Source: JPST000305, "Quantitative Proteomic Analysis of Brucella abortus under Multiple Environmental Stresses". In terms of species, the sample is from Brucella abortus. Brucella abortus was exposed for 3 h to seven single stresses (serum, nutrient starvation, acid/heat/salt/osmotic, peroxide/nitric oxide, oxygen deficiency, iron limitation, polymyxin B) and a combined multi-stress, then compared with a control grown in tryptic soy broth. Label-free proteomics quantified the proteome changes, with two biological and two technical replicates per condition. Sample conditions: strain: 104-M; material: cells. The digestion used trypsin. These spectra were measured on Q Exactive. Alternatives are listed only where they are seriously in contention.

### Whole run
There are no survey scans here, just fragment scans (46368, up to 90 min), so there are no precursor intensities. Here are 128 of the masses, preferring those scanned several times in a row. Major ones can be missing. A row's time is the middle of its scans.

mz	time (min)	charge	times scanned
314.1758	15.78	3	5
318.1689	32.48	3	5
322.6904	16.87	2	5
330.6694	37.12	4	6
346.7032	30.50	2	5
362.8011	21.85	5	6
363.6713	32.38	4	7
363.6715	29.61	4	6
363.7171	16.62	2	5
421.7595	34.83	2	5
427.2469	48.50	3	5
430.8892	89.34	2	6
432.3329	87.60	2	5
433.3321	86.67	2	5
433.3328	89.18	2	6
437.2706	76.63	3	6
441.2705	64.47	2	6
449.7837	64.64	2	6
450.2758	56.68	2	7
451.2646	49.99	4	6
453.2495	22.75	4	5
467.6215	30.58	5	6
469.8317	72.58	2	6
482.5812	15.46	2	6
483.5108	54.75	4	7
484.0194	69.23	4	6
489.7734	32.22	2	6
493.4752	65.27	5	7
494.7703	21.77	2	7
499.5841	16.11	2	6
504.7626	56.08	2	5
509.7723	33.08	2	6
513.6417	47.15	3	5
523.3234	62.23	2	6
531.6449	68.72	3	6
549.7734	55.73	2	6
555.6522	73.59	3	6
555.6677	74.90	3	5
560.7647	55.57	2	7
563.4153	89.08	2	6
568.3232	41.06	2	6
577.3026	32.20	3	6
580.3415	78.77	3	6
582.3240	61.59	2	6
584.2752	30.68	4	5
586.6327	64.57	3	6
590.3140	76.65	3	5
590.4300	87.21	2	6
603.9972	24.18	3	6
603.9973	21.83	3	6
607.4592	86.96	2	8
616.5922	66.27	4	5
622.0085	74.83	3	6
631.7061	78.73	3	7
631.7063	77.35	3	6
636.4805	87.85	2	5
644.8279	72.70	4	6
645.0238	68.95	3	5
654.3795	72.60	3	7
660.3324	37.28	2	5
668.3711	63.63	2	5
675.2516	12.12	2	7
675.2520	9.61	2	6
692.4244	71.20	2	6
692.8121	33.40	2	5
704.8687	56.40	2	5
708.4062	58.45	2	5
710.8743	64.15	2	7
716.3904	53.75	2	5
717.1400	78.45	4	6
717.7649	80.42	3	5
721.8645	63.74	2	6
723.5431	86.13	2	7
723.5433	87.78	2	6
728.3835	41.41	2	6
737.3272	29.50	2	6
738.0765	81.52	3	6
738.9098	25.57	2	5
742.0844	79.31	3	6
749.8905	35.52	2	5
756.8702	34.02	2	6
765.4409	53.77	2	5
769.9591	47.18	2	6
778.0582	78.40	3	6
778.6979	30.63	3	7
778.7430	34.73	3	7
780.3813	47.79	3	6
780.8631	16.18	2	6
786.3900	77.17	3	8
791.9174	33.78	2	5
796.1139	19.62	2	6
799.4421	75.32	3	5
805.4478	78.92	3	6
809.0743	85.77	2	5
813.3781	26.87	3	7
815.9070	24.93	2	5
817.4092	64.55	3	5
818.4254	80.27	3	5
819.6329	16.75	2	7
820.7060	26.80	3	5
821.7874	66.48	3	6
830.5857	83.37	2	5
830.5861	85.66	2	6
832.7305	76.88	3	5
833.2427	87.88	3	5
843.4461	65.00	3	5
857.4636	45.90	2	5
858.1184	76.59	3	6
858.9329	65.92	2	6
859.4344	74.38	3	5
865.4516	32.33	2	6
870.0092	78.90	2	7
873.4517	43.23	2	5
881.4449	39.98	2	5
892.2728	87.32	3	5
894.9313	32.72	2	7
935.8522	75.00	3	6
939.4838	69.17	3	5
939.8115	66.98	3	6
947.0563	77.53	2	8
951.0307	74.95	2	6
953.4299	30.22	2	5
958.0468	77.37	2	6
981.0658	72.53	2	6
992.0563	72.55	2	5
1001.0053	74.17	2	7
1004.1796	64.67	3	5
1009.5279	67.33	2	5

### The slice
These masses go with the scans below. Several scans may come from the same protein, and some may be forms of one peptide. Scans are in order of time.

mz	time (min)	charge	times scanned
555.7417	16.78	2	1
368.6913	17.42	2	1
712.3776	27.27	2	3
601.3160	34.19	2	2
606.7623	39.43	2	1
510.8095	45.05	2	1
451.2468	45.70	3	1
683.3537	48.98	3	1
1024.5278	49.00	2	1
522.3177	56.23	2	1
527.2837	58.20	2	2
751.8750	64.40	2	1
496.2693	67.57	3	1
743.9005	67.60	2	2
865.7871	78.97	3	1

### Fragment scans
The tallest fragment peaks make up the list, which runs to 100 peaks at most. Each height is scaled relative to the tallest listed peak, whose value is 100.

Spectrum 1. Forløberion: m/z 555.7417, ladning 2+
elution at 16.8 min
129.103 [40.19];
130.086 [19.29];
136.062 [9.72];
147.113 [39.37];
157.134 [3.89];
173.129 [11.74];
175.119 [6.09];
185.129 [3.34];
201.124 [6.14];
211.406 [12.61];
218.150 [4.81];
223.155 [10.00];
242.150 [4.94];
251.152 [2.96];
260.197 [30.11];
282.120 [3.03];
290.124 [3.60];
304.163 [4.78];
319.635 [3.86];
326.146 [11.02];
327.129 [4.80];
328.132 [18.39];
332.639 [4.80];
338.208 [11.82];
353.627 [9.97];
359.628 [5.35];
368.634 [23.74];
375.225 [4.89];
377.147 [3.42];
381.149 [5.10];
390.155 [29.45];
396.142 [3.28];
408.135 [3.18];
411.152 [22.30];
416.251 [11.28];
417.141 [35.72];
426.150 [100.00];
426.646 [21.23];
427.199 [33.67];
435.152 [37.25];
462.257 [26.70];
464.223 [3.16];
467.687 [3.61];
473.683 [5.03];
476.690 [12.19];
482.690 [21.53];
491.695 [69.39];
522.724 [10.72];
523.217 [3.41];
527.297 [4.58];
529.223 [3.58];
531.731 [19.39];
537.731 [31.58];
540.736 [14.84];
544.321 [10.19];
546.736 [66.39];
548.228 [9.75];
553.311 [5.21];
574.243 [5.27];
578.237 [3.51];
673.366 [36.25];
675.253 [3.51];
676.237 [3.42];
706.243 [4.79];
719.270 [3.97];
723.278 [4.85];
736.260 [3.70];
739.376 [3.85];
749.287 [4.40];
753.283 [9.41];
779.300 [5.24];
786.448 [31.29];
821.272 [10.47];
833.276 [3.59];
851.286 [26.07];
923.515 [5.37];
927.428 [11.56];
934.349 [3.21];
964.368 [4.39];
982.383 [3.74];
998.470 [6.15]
Possible sequences: unassigned

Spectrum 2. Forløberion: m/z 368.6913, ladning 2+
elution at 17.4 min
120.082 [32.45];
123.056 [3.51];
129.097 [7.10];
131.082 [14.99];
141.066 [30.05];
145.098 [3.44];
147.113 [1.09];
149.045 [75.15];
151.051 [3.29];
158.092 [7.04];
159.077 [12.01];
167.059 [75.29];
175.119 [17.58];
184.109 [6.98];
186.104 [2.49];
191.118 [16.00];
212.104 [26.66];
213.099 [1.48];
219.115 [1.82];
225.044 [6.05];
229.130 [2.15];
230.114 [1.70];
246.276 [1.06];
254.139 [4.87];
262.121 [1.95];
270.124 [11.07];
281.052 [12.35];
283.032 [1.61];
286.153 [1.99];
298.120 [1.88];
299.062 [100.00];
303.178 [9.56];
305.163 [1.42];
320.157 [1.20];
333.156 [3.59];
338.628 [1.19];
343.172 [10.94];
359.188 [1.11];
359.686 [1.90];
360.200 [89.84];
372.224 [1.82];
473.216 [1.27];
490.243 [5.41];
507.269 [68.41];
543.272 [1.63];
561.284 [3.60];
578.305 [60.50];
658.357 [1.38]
Possible sequences:
* GTAFGGAR, probability 0.99
Source protein: S-(hydroxymethyl)glutathione dehydrogenase (BruAb1_0127, Q57FP2)
Peak identities:
- 120.08: imm(F)
- 131.08: a2
- 141.07: b2-H2O
- 158.09: y1-NH3
- 159.08: b2
- 175.12: y1
- 191.12: int AF-CO
- 212.10: b3-H2O
- 219.12: int AF
- 229.13: y2-NH3
- 230.11: b3
- 254.14: y5++
- 262.12: int FGG
- 286.15: y3-NH3
- 303.18: y3
- 333.16: int AFGG
- 343.17: y4-NH3
- 359.69: precursor-H2O++
- 360.20: y4
- 473.22: b6-H2O
- 490.24: y5-NH3
- 507.27: y5
- 561.28: y6-NH3
- 578.31: y6

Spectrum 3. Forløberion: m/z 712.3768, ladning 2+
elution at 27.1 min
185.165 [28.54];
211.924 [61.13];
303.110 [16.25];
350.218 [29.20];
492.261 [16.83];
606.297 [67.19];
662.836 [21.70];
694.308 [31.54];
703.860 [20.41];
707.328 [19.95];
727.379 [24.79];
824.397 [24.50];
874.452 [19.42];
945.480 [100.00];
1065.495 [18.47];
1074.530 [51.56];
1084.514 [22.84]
Possible sequences:
* VLHEAFHVASTGR, probability 0.99
Source protein: Acetolactate synthase (ilvB, Q57CB8)
Peak identities:
- 185.17: a2
- 350.22: b3
- 606.30: y11++
- 662.84: y12++
- 703.86: precursor-NH3++
- 727.38: y7
- 874.45: y8
- 945.48: y9
- 1074.53: y10

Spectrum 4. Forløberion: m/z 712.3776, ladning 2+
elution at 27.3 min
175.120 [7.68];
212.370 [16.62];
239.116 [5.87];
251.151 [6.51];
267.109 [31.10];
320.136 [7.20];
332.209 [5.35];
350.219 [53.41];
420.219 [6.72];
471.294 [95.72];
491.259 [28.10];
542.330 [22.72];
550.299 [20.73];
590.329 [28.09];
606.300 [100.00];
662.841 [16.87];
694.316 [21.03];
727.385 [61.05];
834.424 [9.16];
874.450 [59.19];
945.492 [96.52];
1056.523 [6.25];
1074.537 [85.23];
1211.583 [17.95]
The same precursor as scan 3 and at about the same time. Recurring here: that scan's b3, y7, y8, y9, y10, y11++ and y12++.
Possible sequences:
* VLHEAFHVASTGR, probability 0.99
Source protein: Acetolactate synthase (ilvB, Q57CB8)
Peak identities:
- 175.12: y1
- 239.12: int HE-CO
- 251.15: int LH
- 267.11: int HE
- 332.21: b3-H2O
- 350.22: b3
- 420.22: y4
- 491.26: y5
- 550.30: b5
- 590.33: y6
- 606.30: y11++
- 662.84: y12++
- 727.39: y7
- 834.42: b7
- 874.45: y8
- 945.49: y9
- 1056.52: y10-H2O
- 1074.54: y10
- 1211.58: y11

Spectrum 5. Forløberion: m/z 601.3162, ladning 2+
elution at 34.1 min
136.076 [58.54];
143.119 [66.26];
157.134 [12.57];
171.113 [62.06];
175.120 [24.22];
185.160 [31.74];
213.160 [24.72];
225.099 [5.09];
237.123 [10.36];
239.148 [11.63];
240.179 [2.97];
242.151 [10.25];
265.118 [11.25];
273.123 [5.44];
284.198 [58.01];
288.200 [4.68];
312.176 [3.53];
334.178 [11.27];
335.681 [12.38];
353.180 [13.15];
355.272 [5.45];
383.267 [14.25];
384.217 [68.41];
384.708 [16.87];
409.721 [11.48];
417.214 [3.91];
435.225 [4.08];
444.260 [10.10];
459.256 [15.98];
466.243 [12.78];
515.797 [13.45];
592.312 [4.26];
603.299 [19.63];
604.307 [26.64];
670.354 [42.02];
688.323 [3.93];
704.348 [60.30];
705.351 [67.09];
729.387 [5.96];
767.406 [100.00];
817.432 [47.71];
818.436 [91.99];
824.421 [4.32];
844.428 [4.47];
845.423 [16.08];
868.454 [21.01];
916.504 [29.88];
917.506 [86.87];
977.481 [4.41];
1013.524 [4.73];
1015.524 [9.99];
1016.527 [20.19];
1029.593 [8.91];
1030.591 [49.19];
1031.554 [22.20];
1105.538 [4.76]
Possible sequences:
* GIYTPPETAPR, probability 0.99
Source protein: Acetolactate synthase (ilvB, Q57CB8)
Peak identities:
- 136.08: imm(Y)
- 143.12: a2
- 171.11: b2
- 175.12: y1
- 334.18: b3
- 335.68: y6++
- 417.21: b4-H2O
- 435.23: b4
- 444.26: y4
- 592.31: precursor-H2O++
- 670.35: y6
- 767.41: y7
- 868.45: y8

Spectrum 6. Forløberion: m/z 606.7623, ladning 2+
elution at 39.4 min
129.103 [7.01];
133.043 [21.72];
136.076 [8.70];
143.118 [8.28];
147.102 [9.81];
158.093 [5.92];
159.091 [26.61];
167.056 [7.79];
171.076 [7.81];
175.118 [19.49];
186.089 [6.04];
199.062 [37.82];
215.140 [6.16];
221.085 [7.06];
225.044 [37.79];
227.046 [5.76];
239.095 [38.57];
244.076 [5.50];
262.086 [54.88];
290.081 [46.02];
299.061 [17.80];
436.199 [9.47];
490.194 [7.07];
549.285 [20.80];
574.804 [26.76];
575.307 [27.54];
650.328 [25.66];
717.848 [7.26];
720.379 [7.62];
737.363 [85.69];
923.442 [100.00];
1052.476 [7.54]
Possible sequences:
* C(cam)EWSTLC(cam)TR, probability 0.99
Source protein: 2Fe-2S ferredoxin (BruAb1_1705, Q57BG0)
Peak identities:
- 133.04: a1
- 158.09: y1-NH3
- 159.09: imm(W)
- 175.12: y1
- 215.14: int TL
- 262.09: a2
- 290.08: b2
- 436.20: y3
- 549.29: y4
- 650.33: y5
- 737.36: y6
- 923.44: y7
- 1052.48: y8

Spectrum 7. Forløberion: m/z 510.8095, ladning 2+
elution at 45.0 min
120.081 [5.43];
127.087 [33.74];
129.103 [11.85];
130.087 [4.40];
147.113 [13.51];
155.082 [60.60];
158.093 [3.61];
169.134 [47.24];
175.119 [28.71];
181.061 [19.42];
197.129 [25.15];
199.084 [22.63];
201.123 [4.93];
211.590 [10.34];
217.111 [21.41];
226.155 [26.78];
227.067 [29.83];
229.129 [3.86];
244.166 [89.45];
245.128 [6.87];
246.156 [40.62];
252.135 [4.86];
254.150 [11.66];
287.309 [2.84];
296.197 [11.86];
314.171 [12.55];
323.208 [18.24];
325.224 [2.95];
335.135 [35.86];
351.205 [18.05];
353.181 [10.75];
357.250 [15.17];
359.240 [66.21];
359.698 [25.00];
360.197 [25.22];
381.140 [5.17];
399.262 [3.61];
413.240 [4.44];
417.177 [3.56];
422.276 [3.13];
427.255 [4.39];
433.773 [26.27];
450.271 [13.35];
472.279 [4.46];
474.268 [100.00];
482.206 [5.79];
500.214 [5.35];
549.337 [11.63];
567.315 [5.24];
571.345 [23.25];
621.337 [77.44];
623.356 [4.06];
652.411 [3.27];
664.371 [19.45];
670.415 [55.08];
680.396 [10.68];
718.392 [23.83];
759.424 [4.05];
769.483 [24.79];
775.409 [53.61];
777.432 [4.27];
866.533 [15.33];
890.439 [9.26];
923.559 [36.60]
Possible sequences:
* PGPVVVDIPK, probability 0.99
Source protein: Acetolactate synthase (ilvB, Q57CB8)
Peak identities:
- 127.09: a2
- 129.10: y1-H2O
- 130.09: y1-NH3
- 147.11: y1
- 155.08: b2
- 226.16: y2-H2O
- 244.17: y2
- 252.14: b3
- 254.15: int GPV
- 296.20: int PVV
- 314.17: int VVD
- 323.21: a4
- 351.21: b4
- 357.25: y3
- 413.24: int VVVD
- 422.28: a5
- 427.26: int VVDI
- 433.77: y8++
- 450.27: b5
- 472.28: y4
- 549.34: b6
- 571.35: y5
- 652.41: y6-H2O
- 664.37: b7
- 670.42: y6
- 769.48: y7
- 866.53: y8
- 923.56: y9

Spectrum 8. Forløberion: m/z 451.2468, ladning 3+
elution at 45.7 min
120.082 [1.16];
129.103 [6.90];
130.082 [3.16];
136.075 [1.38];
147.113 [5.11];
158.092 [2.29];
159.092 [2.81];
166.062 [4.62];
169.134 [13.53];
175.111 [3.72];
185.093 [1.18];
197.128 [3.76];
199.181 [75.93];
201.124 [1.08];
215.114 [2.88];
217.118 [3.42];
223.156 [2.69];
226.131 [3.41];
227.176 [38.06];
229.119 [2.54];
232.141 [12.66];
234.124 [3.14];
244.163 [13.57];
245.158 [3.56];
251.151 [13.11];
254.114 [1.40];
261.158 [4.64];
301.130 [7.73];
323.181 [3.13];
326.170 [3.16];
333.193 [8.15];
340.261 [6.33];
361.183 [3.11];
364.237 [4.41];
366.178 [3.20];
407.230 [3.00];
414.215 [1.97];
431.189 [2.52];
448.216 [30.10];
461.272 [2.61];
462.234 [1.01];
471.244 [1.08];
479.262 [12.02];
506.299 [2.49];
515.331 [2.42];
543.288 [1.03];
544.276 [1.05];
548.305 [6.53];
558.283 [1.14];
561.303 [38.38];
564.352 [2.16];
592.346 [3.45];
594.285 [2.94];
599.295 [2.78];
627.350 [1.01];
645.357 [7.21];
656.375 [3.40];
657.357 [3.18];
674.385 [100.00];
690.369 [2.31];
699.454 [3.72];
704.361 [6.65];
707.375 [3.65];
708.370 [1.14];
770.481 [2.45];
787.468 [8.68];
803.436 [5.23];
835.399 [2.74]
Possible sequences:
* IHIDIDPSSINK, probability 0.90
Source protein: Acetolactate synthase (ilvB, Q57CB8)
Peak identities:
- 129.10: y1-H2O
- 147.11: y1
- 223.16: a2
- 251.15: b2
- 261.16: y2
- 323.18: y6++
- 364.24: b3
- 461.27: y4
- 479.26: b4
- 548.31: y5
- 564.35: a5
- 592.35: b5
- 627.35: y6-H2O
- 645.36: y6
- 707.38: b6
Another precursor seems to contribute: LILLSEGR, 2+, precursor 450.78. Ions: b2 227.18, y2 232.14, b3 340.26, y3 361.18, y4 448.22, y5 561.30, y6 674.39, y7 787.47

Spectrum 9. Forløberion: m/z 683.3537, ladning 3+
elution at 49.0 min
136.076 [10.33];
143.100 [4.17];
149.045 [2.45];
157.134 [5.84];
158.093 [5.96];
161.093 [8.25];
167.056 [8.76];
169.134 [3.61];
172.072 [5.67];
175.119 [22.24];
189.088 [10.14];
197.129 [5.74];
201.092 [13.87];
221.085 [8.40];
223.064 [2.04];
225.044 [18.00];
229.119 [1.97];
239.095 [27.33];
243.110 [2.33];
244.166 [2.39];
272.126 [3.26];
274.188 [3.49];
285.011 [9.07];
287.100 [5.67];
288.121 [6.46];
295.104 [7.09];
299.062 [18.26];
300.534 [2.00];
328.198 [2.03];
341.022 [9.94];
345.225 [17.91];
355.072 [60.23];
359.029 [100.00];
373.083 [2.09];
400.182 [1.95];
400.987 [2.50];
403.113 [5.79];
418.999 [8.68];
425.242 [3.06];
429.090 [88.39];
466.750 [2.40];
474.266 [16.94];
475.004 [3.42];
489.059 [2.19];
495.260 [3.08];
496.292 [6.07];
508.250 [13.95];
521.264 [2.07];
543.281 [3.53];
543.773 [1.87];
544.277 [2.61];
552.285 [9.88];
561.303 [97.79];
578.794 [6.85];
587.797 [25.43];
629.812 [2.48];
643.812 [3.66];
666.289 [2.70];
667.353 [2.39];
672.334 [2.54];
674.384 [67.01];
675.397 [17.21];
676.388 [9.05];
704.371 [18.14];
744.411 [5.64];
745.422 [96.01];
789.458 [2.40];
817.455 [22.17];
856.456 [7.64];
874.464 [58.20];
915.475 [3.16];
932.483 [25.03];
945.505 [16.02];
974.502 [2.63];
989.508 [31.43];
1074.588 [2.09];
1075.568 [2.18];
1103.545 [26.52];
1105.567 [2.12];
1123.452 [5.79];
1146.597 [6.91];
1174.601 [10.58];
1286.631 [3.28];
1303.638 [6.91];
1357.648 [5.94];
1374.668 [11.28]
Possible sequences:
* TSYRPVLDGNAEAISEAVR, probability 0.99
Source protein: Acetolactate synthase (ilvB, Q57CB8)
Peak identities:
- 136.08: imm(Y)
- 158.09: y1-NH3
- 161.09: a2
- 169.13: int PV-CO
- 172.07: int GN
- 175.12: y1
- 189.09: b2
- 197.13: int PV
- 229.12: int LD
- 243.11: int GNA
- 272.13: int AEA
- 274.19: y2
- 287.10: int DGN
- 288.12: int SEA
- 328.20: y3-NH3
- 345.23: y3
- 400.18: int LDGN
- 425.24: int PVLD
- 466.75: b8++
- 474.27: y4
- 495.26: b9++
- 508.25: b4
- 521.26: y10-H2O++
- 543.28: y5-H2O
- 543.77: b10-NH3++
- 544.28: y5-NH3
- 552.29: b10++
- 561.30: y5
- 578.79: b11-H2O++
- 587.80: b11++
- 643.81: b12-NH3++
- 674.38: y6
- 704.37: b6
- 745.42: y7
- 789.46: a7
- 817.46: b7
- 856.46: y8-H2O
- 874.46: y8
- 915.48: b8-NH3
- 932.48: b8
- 945.51: y9
- 989.51: b9
- 1103.55: b10
- 1146.60: a11
- 1174.60: b11
- 1303.64: b12
- 1357.65: b13-NH3
- 1374.67: b13

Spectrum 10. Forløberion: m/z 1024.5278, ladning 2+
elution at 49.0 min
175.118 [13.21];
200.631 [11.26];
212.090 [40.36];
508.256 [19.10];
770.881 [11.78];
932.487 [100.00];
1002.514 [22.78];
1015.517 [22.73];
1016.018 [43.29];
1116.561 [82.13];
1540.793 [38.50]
Possible sequences:
* TSYRPVLDGNAEAISEAVR, probability 0.60
Source protein: Acetolactate synthase (ilvB, Q57CB8), if the peptide is right
Peak identities:
- 175.12: y1
- 932.49: b8
- 1015.52: precursor-H2O++
- 1016.02: precursor-NH3++
- 1116.56: y11
- 1540.79: y15

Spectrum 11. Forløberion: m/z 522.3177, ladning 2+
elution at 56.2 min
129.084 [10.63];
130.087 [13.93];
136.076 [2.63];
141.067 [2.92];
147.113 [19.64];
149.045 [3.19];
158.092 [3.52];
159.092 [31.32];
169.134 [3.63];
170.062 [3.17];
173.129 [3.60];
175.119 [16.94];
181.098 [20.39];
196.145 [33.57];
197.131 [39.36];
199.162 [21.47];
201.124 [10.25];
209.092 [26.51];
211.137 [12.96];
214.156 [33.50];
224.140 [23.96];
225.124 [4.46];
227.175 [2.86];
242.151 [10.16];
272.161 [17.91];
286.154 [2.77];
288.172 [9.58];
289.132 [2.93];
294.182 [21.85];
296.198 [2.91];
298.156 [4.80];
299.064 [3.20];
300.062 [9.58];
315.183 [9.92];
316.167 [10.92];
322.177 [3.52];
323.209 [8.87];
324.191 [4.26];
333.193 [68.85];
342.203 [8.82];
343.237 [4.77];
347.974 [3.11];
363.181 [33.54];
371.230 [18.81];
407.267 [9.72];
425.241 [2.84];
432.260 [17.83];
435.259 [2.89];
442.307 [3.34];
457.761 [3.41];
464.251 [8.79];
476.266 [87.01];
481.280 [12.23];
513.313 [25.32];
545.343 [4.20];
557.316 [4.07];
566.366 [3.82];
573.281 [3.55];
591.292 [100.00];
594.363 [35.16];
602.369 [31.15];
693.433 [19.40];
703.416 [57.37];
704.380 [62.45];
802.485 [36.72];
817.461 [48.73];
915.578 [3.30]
Possible sequences:
* QLVTGLVWK, probability 0.99
Source protein: S-(hydroxymethyl)glutathione dehydrogenase (BruAb1_0127, Q57FP2)
Peak identities:
- 130.09: y1-NH3
- 147.11: y1
- 159.09: imm(W)
- 214.16: a2
- 224.14: b2-H2O
- 225.12: b2-NH3
- 242.15: b2
- 272.16: int TGL
- 315.18: y2-H2O
- 316.17: y2-NH3
- 323.21: b3-H2O
- 324.19: b3-NH3
- 333.19: y2
- 371.23: int LVTG
- 425.24: b4-NH3
- 432.26: y3
- 481.28: b5-H2O
- 513.31: precursor-H2O++
- 545.34: y4
- 594.36: b6-H2O
- 602.37: y5
- 693.43: b7-H2O
- 703.42: y6
- 802.49: y7
- 915.58: y8

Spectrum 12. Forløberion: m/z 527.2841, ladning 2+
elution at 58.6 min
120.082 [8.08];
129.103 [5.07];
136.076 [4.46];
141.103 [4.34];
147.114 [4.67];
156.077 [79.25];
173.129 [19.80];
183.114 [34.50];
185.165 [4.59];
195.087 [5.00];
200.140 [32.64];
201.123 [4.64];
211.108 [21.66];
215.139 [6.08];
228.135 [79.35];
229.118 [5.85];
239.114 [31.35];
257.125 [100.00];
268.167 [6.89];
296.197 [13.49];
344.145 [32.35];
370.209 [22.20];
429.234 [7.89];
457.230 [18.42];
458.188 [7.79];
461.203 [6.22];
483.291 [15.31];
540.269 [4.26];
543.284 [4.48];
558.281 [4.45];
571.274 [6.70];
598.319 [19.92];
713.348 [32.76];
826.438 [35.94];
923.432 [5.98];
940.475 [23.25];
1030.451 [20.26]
Possible sequences:
* INIDDLITH, probability 0.99
Source protein: S-(hydroxymethyl)glutathione dehydrogenase (BruAb1_0127, Q57FP2)
Peak identities:
- 156.08: y1
- 200.14: a2
- 201.12: int ID-CO
- 211.11: b2-NH3
- 215.14: int IT
- 228.14: b2
- 229.12: int ID
- 239.11: y2-H2O
- 257.13: y2
- 344.15: int IDD
- 370.21: y3
- 457.23: int IDDL
- 458.19: int NIDD
- 483.29: y4
- 571.27: b5
- 598.32: y5
- 713.35: y6
- 826.44: y7
- 940.48: y8

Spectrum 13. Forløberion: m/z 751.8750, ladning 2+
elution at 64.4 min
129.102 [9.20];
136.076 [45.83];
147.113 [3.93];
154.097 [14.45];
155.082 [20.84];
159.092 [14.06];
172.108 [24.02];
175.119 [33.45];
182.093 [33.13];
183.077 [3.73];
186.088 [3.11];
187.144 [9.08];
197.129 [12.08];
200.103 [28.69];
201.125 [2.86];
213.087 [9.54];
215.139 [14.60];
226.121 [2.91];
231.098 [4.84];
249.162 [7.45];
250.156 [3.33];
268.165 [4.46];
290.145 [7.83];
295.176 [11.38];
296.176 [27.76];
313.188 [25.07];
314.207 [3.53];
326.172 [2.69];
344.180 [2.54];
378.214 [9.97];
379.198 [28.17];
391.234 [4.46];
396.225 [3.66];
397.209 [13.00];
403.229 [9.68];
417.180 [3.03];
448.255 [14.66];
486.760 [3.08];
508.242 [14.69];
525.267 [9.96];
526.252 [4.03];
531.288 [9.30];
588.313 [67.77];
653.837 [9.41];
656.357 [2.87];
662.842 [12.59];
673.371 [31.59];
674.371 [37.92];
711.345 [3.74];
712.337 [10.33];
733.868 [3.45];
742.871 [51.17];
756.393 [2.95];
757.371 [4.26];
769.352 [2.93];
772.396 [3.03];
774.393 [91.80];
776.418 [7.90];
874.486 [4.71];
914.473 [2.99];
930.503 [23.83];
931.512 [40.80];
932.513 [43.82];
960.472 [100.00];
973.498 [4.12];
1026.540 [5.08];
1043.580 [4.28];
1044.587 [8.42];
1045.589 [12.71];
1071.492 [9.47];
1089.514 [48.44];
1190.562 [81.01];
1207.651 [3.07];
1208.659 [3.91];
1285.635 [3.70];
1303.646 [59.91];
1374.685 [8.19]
Possible sequences:
* QALTEWWGQIDR, probability 0.99
Source protein: Acetolactate synthase (ilvB, Q57CB8)
Peak identities:
- 159.09: imm(W)
- 172.11: a2
- 175.12: y1
- 182.09: b2-H2O
- 183.08: b2-NH3
- 186.09: int GQ
- 187.14: int LT-CO
- 197.13: int LT-H2O
- 200.10: b2
- 213.09: int TE-H2O
- 215.14: int LT
- 231.10: int TE
- 290.15: y2
- 295.18: b3-H2O
- 313.19: b3
- 326.17: int LTE-H2O
- 344.18: int LTE
- 396.23: b4-H2O
- 397.21: b4-NH3
- 403.23: y3
- 417.18: int TEW
- 525.27: b5-H2O
- 526.25: b5-NH3
- 531.29: y4
- 588.31: y5
- 711.35: b6-H2O
- 712.34: b6-NH3
- 742.87: precursor-H2O++
- 757.37: y6-NH3
- 774.39: y6
- 960.47: y7
- 1089.51: y8
- 1190.56: y9
- 1285.64: y10-H2O
- 1303.65: y10
- 1374.69: y11

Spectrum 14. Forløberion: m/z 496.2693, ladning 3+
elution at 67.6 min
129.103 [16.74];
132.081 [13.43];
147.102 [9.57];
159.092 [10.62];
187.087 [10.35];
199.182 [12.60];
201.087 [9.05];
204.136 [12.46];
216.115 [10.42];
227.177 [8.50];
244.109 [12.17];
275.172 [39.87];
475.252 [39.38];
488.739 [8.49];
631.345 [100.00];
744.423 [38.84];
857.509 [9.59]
Possible sequences:
* GWGESIIIGVAEAGK, probability 0.99
Source protein: S-(hydroxymethyl)glutathione dehydrogenase (BruAb1_0127, Q57FP2)
Peak identities:
- 129.10: y1-H2O
- 159.09: imm(W)
- 199.18: int II-CO
- 201.09: int AE
- 204.14: y2
- 216.12: a2
- 227.18: int II
- 244.11: b2
- 275.17: y3
- 475.25: y5
- 631.35: y7
- 744.42: y8
- 857.51: y9

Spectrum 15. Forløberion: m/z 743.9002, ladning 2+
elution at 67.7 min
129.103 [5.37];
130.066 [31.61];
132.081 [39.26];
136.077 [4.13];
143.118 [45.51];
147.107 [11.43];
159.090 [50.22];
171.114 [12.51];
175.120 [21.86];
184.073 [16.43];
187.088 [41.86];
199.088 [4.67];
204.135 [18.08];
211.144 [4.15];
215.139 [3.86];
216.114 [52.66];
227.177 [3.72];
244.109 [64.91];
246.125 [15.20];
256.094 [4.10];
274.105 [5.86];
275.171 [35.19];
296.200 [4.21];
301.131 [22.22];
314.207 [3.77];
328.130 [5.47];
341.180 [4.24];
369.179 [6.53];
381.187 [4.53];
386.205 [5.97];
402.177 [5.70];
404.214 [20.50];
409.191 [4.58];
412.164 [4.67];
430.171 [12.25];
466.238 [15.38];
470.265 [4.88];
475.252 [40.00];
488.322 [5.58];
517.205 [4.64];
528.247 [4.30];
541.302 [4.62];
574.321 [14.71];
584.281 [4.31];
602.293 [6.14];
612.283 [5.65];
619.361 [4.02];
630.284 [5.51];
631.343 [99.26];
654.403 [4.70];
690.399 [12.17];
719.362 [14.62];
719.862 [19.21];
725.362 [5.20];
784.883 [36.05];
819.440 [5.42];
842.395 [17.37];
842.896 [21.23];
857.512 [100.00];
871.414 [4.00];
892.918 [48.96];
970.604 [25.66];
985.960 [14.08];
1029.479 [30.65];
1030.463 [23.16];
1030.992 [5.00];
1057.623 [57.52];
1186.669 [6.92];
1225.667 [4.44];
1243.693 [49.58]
Same neutral mass as scan 14, at another charge and at about the same time. Recurring here: that scan's b2, y2, y3, y5, y7 and y9.
Possible sequences:
* GWGESIIIGVAEAGK, probability 0.99
Source protein: S-(hydroxymethyl)glutathione dehydrogenase (BruAb1_0127, Q57FP2)
Peak identities:
- 129.10: y1-H2O
- 143.12: int IG-CO
- 159.09: imm(W)
- 171.11: int IG
- 204.14: y2
- 216.11: a2
- 227.18: int II
- 244.11: b2
- 256.09: int GES-H2O
- 274.11: int GES
- 275.17: y3
- 296.20: int SII-H2O
- 301.13: b3
- 314.21: int SII
- 386.21: y4-H2O
- 402.18: a4
- 404.21: y4
- 412.16: b4-H2O
- 430.17: b4
- 475.25: y5
- 517.21: b5
- 574.32: y6
- 602.29: a6
- 612.28: b6-H2O
- 630.28: b6
- 631.34: y7
- 725.36: b7-H2O
- 857.51: y9
- 970.60: y10
- 1057.62: y11
- 1186.67: y12
- 1243.69: y13

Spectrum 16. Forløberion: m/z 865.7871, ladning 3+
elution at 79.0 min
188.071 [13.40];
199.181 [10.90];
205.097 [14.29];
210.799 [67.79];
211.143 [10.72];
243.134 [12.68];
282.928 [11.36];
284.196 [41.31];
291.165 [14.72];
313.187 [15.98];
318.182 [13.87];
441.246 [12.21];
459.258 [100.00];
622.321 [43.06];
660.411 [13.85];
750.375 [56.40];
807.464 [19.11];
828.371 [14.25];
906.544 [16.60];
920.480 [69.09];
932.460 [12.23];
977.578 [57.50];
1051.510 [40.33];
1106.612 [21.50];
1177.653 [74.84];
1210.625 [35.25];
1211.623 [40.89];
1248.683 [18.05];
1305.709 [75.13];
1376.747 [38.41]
Possible sequences:
* ELVEISNFPITSTLMGLGAYPASGK, probability 0.90
Source protein: Acetolactate synthase (ilvB, Q57CB8)
Peak identities:
- 243.13: b2
- 291.17: y3
- 441.25: y5-H2O
- 459.26: y5
- 622.32: y6
- 750.38: y8
- 920.48: y10
- 932.46: b8
- 1051.51: y11

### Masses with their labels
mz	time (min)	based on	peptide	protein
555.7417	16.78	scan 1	unknown	-
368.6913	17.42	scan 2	GTAFGGAR	S-(hydroxymethyl)glutathione dehydrogenase (Q57FP2)
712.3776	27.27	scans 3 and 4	VLHEAFHVASTGR	ilvB
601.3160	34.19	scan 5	GIYTPPETAPR	ilvB
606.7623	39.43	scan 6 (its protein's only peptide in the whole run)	C(cam)EWSTLC(cam)TR	2Fe-2S ferredoxin (Q57BG0) (rests on one peptide)
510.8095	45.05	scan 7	PGPVVVDIPK	ilvB
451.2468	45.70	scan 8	IHIDIDPSSINK	ilvB
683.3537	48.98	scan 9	TSYRPVLDGNAEAISEAVR	ilvB
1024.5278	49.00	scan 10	TSYRPVLDGNAEAISEAVR (uncertain)	ilvB, if the peptide is right
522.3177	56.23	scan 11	QLVTGLVWK	S-(hydroxymethyl)glutathione dehydrogenase (Q57FP2)
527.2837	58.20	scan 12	INIDDLITH	S-(hydroxymethyl)glutathione dehydrogenase (Q57FP2)
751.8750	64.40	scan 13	QALTEWWGQIDR	ilvB
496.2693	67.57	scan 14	GWGESIIIGVAEAGK	S-(hydroxymethyl)glutathione dehydrogenase (Q57FP2)
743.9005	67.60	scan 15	GWGESIIIGVAEAGK	S-(hydroxymethyl)glutathione dehydrogenase (Q57FP2)
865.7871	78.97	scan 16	ELVEISNFPITSTLMGLGAYPASGK	ilvB

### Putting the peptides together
- Scans 2, 11, 12, 14 and 15: 4 peptides of S-(hydroxymethyl)glutathione dehydrogenase (BruAb1_0127, Q57FP2). These scans cover residues 281-295, 303-319 and 336-344 of its 370 residues.
- Scans 3, 4, 5, 7, 8, 9, 13 and 16: 7 peptides of Acetolactate synthase (ilvB, Q57CB8). These scans cover residues 161-183, 190-219, 248-272, 321-332 and 365-376 of its 607 residues. Scan 10 may belong here too.